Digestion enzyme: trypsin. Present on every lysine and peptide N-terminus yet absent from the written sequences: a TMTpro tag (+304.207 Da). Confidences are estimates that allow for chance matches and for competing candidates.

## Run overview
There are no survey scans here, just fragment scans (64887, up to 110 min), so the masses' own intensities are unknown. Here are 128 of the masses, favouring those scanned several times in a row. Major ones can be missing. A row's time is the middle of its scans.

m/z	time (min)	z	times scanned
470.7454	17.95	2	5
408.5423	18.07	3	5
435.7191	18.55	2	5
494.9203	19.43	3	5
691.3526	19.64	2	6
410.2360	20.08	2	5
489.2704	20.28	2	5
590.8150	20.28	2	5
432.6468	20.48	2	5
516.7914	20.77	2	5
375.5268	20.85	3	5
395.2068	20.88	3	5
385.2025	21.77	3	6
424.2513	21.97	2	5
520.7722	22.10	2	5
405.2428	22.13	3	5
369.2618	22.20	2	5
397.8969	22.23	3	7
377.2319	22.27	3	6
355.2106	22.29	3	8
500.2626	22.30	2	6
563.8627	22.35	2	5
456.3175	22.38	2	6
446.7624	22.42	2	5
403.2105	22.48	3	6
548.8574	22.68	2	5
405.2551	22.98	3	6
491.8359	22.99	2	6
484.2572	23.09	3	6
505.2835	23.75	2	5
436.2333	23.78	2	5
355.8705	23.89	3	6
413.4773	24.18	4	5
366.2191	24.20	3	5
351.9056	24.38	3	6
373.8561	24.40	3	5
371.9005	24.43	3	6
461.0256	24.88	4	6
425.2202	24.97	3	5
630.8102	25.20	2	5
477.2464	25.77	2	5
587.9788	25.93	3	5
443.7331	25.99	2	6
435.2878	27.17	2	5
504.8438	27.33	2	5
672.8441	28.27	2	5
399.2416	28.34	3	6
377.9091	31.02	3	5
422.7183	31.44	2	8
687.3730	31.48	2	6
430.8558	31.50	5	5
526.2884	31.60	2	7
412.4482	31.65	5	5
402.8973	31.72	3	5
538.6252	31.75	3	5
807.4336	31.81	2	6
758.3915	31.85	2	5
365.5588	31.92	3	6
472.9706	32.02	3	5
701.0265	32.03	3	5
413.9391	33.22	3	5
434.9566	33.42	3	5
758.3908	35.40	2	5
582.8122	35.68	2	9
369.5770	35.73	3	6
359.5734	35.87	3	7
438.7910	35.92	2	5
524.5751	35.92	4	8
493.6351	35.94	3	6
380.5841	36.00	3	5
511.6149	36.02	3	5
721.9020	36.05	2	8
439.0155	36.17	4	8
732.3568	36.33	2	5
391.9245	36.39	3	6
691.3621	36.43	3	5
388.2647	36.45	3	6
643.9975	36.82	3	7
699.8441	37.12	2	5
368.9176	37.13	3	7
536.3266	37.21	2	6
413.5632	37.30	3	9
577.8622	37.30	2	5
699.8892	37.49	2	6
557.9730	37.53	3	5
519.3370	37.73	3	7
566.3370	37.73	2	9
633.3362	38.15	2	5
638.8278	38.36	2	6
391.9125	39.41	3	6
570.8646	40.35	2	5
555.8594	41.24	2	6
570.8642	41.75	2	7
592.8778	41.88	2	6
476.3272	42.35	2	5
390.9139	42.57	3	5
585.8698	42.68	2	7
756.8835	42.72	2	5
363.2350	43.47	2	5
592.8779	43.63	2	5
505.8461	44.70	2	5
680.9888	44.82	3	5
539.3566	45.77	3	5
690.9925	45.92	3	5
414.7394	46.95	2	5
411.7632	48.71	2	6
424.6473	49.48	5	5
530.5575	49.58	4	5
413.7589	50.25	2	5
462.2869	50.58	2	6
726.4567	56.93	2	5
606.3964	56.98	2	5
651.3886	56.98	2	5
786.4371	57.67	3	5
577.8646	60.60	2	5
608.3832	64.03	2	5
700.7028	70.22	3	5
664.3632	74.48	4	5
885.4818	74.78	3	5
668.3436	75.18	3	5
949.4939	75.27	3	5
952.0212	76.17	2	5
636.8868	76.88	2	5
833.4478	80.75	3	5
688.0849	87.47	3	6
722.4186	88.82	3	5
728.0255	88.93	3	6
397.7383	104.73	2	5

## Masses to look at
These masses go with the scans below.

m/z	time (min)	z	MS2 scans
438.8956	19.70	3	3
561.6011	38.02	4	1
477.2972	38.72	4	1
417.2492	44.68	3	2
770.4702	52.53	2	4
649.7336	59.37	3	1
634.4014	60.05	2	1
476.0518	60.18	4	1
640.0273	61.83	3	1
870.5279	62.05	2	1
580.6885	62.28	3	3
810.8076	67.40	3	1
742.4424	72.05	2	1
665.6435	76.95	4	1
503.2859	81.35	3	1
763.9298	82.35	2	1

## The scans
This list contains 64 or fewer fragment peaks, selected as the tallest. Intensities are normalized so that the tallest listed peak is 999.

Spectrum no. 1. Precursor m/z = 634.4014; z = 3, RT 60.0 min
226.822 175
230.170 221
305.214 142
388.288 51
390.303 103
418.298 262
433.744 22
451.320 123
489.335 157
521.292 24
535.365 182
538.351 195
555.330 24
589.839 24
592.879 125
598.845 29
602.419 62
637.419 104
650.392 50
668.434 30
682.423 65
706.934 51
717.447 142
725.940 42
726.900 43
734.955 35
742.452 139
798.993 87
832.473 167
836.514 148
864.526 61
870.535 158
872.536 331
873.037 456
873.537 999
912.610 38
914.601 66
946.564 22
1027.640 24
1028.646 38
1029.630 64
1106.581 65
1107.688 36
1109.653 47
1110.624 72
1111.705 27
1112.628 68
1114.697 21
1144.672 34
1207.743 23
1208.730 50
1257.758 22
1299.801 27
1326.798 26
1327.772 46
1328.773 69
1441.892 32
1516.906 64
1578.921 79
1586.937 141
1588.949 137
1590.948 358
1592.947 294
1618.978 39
Assignments: 305.214 is whole tag | 390.303 is a1 | 418.298 is b1 | 451.320 is y1 | 489.335 is b2 | 535.365 is y4++ | 538.351 is y2 | 592.879 is y5++ | 602.419 is b3 | 637.419 is y3 | 650.392 is y6++ | 682.423 is b7++ | 706.934 is y7++ | 717.447 is b4 | 725.940 is b8++ | 742.452 is y8++ | 832.473 is b5
Call: IAIDDKVSK
Estimated probability: 99%

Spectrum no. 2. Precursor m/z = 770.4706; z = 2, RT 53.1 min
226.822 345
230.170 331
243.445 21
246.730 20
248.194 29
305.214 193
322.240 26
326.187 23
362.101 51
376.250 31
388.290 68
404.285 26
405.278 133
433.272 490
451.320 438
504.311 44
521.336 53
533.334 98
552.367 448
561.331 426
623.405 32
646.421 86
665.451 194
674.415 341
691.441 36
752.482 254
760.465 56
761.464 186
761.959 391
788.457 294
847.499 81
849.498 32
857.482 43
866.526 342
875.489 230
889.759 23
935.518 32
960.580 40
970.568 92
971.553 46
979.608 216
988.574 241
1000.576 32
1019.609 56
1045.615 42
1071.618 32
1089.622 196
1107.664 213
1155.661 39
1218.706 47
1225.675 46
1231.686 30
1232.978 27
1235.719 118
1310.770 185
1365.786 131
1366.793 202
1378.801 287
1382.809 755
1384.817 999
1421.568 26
Assignments: 305.214 is whole tag | 405.278 is a1 | 433.272 is b1 | 451.320 is y1 | 533.334 is a2 | 552.367 is y2 | 561.331 is b2 | 646.421 is a3 | 665.451 is y3 | 674.415 is b3 | 752.482 is y4 | 760.465 is a4 | 761.464 is prec-H2O++ | 761.959 is prec-NH3++ | 788.457 is b4 | 847.499 is a5 | 849.498 is y5-NH3 | 857.482 is b5-H2O | 866.526 is y5 | 875.489 is b5 | 960.580 is a6 | 970.568 is b6-H2O | 971.553 is b6-NH3 | 979.608 is y6 | 988.574 is b6 | 1071.618 is b7-H2O | 1089.622 is b7 | 1107.664 is y7
Call: QQLNSLTK
Estimated probability: 99%

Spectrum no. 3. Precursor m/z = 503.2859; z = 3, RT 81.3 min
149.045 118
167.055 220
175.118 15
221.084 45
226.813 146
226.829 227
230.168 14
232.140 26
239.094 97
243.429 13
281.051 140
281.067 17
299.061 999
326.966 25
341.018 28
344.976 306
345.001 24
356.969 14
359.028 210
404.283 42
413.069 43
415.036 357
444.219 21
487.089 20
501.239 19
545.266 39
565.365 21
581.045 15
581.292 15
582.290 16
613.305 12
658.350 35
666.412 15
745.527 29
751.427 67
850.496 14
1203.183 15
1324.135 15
Assignments: 175.118 is y1 | 232.140 is y2 | 444.219 is y4 | 545.266 is y5 | 565.365 is b2 | 658.350 is y6 | 751.427 is b4 | 850.496 is b5
Call: FLADVITPDGR
Estimated probability: 90%

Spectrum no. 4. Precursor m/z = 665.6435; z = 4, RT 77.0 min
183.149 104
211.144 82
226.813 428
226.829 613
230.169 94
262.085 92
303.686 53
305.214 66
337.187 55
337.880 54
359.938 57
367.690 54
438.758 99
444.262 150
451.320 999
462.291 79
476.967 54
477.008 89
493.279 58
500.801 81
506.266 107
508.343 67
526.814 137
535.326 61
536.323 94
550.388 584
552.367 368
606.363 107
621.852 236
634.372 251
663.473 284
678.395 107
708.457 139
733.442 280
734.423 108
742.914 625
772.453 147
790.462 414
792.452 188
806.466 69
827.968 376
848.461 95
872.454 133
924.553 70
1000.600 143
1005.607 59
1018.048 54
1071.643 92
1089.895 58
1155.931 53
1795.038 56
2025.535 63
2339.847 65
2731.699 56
Assignments: 305.214 is whole tag | 451.320 is y1 | 462.291 is b3++ | 526.814 is b4++ | 552.367 is y2 | 621.852 is b5++ | 678.395 is b6++ | 708.457 is y4 | 742.914 is b7++ | 792.452 is b8++ | 827.968 is b9++
Call: GKEEW[+3.9949]IEVAPLSGVTK
Estimated probability: 90%

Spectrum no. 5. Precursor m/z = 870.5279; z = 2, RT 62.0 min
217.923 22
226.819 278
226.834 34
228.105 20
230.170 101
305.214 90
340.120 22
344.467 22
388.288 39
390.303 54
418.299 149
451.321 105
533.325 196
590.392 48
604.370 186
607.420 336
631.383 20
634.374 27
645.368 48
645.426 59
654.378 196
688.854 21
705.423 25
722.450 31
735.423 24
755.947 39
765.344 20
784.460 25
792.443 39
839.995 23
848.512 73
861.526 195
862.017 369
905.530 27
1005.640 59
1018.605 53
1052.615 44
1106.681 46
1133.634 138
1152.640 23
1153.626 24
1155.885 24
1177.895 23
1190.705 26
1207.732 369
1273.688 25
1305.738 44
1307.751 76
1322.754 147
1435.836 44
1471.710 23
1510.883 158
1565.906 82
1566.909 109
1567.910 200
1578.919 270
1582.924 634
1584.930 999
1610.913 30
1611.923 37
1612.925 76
Assignments: 305.214 is whole tag | 390.303 is a1 | 418.299 is b1 | 451.321 is y1 | 533.325 is b2 | 590.392 is y2-NH3 | 604.370 is y8++ | 607.420 is y2 | 634.374 is b3 | 645.368 is b9++ | 705.423 is y3-NH3 | 722.450 is y3 | 735.423 is b4 | 792.443 is b5 | 861.526 is prec-H2O++ | 862.017 is prec-NH3++ | 905.530 is b6 | 1005.640 is y6 | 1018.605 is b7 | 1106.681 is y7 | 1133.634 is b8 | 1190.705 is y8-NH3 | 1207.732 is y8 | 1305.738 is y9-NH3 | 1322.754 is y9
Call: LDTTGLIDRK
Estimated probability: 99%

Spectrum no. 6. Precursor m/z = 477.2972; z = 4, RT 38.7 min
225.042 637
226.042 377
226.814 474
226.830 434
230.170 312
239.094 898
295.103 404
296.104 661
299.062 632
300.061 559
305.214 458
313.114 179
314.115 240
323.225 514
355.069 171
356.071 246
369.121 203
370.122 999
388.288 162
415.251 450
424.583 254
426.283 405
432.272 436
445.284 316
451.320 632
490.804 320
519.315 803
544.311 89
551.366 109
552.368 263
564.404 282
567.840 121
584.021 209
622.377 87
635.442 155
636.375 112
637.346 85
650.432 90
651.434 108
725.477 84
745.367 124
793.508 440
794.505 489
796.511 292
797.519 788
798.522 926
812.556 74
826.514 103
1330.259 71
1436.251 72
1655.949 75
Assignments: 305.214 is whole tag | 424.583 is b6+++ | 426.283 is b2++ | 451.320 is y1 | 490.804 is b3++ | 519.315 is b4++ | 564.404 is y2 | 567.840 is b5++ | 635.442 is y3 | 636.375 is b6++
Call: NKEGPHAIK
Estimated probability: 99%

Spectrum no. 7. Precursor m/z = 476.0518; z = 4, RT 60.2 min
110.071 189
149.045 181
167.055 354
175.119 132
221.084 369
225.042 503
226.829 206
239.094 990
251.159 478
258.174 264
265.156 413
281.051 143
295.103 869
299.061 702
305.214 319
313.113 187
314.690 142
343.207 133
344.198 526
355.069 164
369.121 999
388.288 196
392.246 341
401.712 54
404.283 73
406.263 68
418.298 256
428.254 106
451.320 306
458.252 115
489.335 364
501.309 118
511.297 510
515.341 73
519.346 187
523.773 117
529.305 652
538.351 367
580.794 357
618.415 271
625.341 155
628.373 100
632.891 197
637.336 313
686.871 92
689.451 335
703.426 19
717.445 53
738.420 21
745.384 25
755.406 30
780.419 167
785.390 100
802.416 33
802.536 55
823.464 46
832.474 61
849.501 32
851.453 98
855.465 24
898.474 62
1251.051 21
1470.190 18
Same neutral mass as scan 1, at another charge and at about the same time. Recurring here: that scan's b1, b2, b4, b5, y1 and y2.
Assignments: 305.214 is whole tag | 418.298 is b1 | 451.320 is y1 | 489.335 is b2 | 538.351 is y2 | 632.891 is b6++ | 717.445 is b4 | 832.474 is b5
Call: IAIDDKVSK
Estimated probability: 90%
Probable second peptide in the scan: TIVALNPAPAR [z=3] - 175.119 is y1 | 343.207 is y3 | 511.297 is y5 | 519.346 is b2 | 618.415 is b3 | 625.341 is y6 | 689.451 is b4 | 802.536 is b5

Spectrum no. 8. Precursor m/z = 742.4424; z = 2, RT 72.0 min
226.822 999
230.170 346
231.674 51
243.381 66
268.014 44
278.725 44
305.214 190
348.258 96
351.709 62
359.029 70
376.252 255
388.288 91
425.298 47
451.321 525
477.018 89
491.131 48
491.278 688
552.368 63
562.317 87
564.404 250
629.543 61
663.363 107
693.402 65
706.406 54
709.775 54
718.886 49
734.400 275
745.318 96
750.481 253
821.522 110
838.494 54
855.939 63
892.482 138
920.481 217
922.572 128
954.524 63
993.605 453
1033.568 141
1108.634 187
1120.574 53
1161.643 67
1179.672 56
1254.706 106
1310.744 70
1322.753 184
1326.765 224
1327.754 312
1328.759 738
Assignments: 305.214 is whole tag | 348.258 is a1 | 376.252 is b1 | 451.321 is y1 | 491.278 is b2 | 562.317 is b3 | 564.404 is y2 | 663.363 is b4 | 706.406 is a5 | 734.400 is b5 | 750.481 is y3 | 821.522 is y4 | 892.482 is a6 | 920.481 is b6 | 922.572 is y5 | 993.605 is y6 | 1033.568 is b7 | 1108.634 is y7
Call: AN[+0.9840]ATAWLK
Estimated probability: 99%

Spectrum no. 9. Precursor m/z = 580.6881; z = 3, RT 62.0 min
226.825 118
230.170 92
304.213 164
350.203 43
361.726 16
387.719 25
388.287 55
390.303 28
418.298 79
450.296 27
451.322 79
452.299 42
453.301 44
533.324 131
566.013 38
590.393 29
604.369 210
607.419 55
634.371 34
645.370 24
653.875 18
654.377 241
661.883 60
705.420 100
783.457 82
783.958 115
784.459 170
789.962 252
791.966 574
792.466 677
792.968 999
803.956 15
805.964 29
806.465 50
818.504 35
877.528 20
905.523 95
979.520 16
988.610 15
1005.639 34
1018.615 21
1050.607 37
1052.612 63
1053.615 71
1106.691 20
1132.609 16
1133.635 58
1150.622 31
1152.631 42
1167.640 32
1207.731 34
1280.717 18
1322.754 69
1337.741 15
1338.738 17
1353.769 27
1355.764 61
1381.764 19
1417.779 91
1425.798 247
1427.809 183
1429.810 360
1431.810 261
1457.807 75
Same neutral mass as scan 5, at another charge and at about the same time. Recurring here: that scan's b9++, y1, y2, y6, y7, y8, y8++ and y9.
Assignments: 304.213 is y2++ | 361.726 is y3++ | 390.303 is a1 | 418.298 is b1 | 451.322 is y1 | 533.324 is b2 | 590.393 is y2-NH3 | 604.369 is y8++ | 607.419 is y2 | 634.371 is b3 | 645.370 is b9++ | 661.883 is y9++ | 705.420 is y3-NH3 | 818.504 is y4-NH3 | 877.528 is a6 | 905.523 is b6 | 988.610 is y6-NH3 | 1005.639 is y6 | 1018.615 is b7 | 1106.691 is y7 | 1133.635 is b8 | 1207.731 is y8 | 1322.754 is y9
Call: LDTTGLIDRK
Estimated probability: 99%

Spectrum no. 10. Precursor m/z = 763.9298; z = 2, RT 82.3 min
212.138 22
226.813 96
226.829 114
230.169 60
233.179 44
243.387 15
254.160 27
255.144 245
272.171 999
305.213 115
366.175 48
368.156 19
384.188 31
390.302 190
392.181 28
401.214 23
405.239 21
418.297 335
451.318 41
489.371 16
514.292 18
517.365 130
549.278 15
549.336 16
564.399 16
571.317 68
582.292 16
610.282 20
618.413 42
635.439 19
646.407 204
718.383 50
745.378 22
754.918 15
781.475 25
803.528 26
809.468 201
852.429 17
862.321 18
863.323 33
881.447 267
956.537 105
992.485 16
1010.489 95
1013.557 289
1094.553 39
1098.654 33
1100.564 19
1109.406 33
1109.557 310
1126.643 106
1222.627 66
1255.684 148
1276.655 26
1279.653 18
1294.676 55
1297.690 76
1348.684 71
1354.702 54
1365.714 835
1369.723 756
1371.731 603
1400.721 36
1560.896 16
Assignments: 254.160 is y2-H2O | 255.144 is y2-NH3 | 272.171 is y2 | 305.213 is whole tag | 368.156 is YFG internal | 384.188 is y3-NH3 | 390.302 is a1 | 392.181 is VEY internal | 401.214 is y3 | 418.297 is b1 | 489.371 is a2 | 514.292 is y4 | 517.365 is b2 | 571.317 is y5 | 618.413 is a3 | 646.407 is b3 | 718.383 is y6 | 754.918 is prec-H2O++ | 781.475 is a4 | 809.468 is b4 | 881.447 is y7 | 956.537 is b5 | 992.485 is y8-H2O | 1010.489 is y8 | 1013.557 is b6 | 1109.557 is y9 | 1126.643 is b7 | 1255.684 is b8
Call: IVEYFGIEPR
Estimated probability: 99%

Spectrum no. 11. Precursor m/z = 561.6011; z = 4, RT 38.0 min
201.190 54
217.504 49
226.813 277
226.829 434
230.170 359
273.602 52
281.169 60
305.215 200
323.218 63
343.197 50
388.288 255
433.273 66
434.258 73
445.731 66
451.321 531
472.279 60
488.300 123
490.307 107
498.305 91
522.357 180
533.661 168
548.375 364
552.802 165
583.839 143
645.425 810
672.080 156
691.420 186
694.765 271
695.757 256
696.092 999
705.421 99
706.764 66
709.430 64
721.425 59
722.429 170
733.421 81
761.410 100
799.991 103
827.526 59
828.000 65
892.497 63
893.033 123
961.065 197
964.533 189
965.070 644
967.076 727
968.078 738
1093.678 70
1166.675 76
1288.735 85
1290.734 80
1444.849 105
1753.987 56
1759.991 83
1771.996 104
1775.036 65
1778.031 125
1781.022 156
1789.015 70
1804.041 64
Assignments: 305.215 is whole tag | 323.218 is y3++ | 434.258 is b1 | 451.321 is y1 | 498.305 is b3++ | 533.661 is b6+++ | 548.375 is y2 | 583.839 is b5++ | 645.425 is y3 | 733.421 is KEGN internal | 799.991 is b6++ | 1166.675 is b5
Call: EKEGNKPPK
Estimated probability: 99%

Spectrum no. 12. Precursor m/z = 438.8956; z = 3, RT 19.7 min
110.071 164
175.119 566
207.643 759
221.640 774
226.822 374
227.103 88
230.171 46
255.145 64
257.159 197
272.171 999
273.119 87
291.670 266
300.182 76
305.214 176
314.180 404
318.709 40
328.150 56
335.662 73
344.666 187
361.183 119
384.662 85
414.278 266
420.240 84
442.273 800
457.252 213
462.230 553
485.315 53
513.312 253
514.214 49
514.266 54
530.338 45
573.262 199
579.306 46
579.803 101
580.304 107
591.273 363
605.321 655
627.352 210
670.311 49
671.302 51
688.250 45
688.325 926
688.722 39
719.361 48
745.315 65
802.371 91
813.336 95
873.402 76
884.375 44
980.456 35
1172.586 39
Assignments: 110.071 is H immonium | 175.119 is y1 | 221.640 is b1++ | 227.103 is PQ[+0.9840] internal | 257.159 is b2++ | 273.119 is y2-NH3 | 305.214 is whole tag | 314.180 is b3++ | 328.150 is PQ[+0.9840]T internal | 335.662 is y6-H2O++ | 344.666 is y6++ | 361.183 is y3 | 414.278 is a1 | 442.273 is b1 | 462.230 is y4 | 485.315 is a2 | 513.312 is b2 | 514.214 is PQ[+0.9840]TAD internal | 573.262 is y5-H2O | 591.273 is y5 | 627.352 is b3 | 670.311 is y6-H2O | 671.302 is y6-NH3 | 688.325 is y6 | 802.371 is y7 | 873.402 is y8
Call: HANPQ[+0.9840]TADR
Estimated probability: 99%

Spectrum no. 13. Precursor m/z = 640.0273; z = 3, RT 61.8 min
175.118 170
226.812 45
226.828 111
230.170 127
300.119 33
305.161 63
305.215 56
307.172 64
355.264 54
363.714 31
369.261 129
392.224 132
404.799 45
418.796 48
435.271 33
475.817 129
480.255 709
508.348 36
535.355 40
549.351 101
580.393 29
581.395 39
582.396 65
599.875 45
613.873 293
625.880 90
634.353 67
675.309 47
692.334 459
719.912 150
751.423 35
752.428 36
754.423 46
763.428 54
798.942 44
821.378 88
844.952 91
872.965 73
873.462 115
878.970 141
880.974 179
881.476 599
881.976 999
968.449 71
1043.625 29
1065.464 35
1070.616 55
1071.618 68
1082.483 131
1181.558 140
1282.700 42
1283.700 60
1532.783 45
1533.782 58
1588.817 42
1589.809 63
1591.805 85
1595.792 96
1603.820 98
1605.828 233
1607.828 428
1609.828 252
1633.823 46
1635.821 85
Assignments: 175.118 is y1 | 300.119 is PDS internal | 305.161 is y2-NH3 | 305.215 is whole tag | 369.261 is b1++ | 418.796 is b2++ | 475.817 is b3++ | 480.255 is y4 | 549.351 is b4++ | 613.873 is b5++ | 634.353 is prec-NH3+++ | 675.309 is y6-NH3 | 692.334 is y6 | 719.912 is b7++ | 754.423 is b8-H2O++ | 763.428 is b8++ | 798.942 is b9++ | 821.378 is y7 | 968.449 is y8 | 1065.464 is y9-NH3 | 1082.483 is y9 | 1181.558 is y10
Call: KVNFEPDSAFR
Estimated probability: 99%

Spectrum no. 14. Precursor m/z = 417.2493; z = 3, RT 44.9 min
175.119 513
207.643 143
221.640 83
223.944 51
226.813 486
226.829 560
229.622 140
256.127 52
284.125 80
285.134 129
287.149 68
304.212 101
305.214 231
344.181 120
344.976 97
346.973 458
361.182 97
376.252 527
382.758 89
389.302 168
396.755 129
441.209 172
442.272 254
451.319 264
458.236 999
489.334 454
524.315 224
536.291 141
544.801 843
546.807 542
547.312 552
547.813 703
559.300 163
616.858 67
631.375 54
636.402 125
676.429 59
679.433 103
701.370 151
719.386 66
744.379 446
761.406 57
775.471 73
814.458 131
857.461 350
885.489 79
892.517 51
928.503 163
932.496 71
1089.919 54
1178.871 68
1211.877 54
Assignments: 175.119 is y1 | 229.622 is y4++ | 284.125 is PGE internal | 305.214 is whole tag | 361.182 is y3 | 376.252 is b1 | 396.755 is b4++ | 441.209 is y4-NH3 | 458.236 is y4 | 489.334 is b2 | 636.402 is b3 | 744.379 is y6-NH3 | 761.406 is y6 | 775.471 is b4-NH3 | 857.461 is y7-NH3
Call: AIFRPGER
Estimated probability: 99%

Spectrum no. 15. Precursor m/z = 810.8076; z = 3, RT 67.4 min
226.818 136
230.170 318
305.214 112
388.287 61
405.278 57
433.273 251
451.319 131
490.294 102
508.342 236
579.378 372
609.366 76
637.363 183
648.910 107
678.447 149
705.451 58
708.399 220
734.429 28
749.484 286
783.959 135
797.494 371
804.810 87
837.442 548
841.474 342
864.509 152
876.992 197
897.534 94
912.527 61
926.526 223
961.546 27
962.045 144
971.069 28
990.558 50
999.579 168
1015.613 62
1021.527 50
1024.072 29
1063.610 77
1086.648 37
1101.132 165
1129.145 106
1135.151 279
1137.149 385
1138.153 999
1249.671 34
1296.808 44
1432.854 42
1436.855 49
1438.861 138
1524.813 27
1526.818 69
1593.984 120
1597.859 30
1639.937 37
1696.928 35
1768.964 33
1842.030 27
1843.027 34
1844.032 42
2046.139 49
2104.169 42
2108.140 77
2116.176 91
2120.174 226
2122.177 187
Assignments: 305.214 is whole tag | 405.278 is a1 | 433.273 is b1 | 451.319 is y1 | 490.294 is b2 | 508.342 is y2 | 579.378 is y3 | 609.366 is a3 | 637.363 is b3 | 648.910 is y7++ | 678.447 is y4 | 705.451 is y8++ | 708.399 is b4 | 749.484 is y5 | 783.959 is b9++ | 797.494 is y10++ | 804.810 is prec-H2O+++ | 837.442 is b5 | 841.474 is b10++ | 864.509 is y6 | 876.992 is b11++ | 897.534 is y12++ | 926.526 is b12++ | 962.045 is b13++ | 971.069 is y13++ | 990.558 is b14++ | 999.579 is y14++ | 1021.527 is b7 | 1296.808 is y7 | 1593.984 is y10
Call: QGFAEPSLKDAVAGK
Estimated probability: 99%

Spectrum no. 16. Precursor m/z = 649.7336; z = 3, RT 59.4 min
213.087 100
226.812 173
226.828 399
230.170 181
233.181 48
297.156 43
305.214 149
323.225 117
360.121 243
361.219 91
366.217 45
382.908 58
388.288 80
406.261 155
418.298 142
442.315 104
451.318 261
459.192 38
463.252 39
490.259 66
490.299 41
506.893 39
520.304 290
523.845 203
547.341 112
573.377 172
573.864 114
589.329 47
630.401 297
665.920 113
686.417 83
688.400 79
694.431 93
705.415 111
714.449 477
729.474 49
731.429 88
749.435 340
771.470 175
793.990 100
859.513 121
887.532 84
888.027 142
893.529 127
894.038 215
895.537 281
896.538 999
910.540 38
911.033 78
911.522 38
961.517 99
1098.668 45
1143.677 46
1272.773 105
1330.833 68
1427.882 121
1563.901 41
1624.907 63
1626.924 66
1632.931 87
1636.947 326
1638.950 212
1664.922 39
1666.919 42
Assignments: 305.214 is whole tag | 361.219 is y3 | 406.261 is b1 | 490.259 is y4 | 520.304 is b2 | 573.864 is b5++ | 589.329 is y5 | 630.401 is b6++ | 665.920 is y9++ | 688.400 is y6 | 714.449 is y10++ | 729.474 is b8++ | 771.470 is y11++ | 793.990 is b9++ | 1330.833 is y9 | 1427.882 is y10
Call: TNPPKIVVEVSR
Estimated probability: 99%

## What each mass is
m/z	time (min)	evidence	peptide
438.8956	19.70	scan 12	HANPQ[+0.9840]TADR
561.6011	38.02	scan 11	EKEGNKPPK
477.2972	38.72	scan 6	NKEGPHAIK
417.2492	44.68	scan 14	AIFRPGER
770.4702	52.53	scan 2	QQLNSLTK
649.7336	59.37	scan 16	TNPPKIVVEVSR
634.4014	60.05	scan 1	IAIDDKVSK
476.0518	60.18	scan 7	IAIDDKVSK
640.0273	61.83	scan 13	KVNFEPDSAFR
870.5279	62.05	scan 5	LDTTGLIDRK
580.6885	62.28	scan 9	LDTTGLIDRK
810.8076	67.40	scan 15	QGFAEPSLKDAVAGK
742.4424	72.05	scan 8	AN[+0.9840]ATAWLK
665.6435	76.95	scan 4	GKEEW[+3.9949]IEVAPLSGVTK
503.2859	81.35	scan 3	FLADVITPDGR
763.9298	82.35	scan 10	IVEYFGIEPR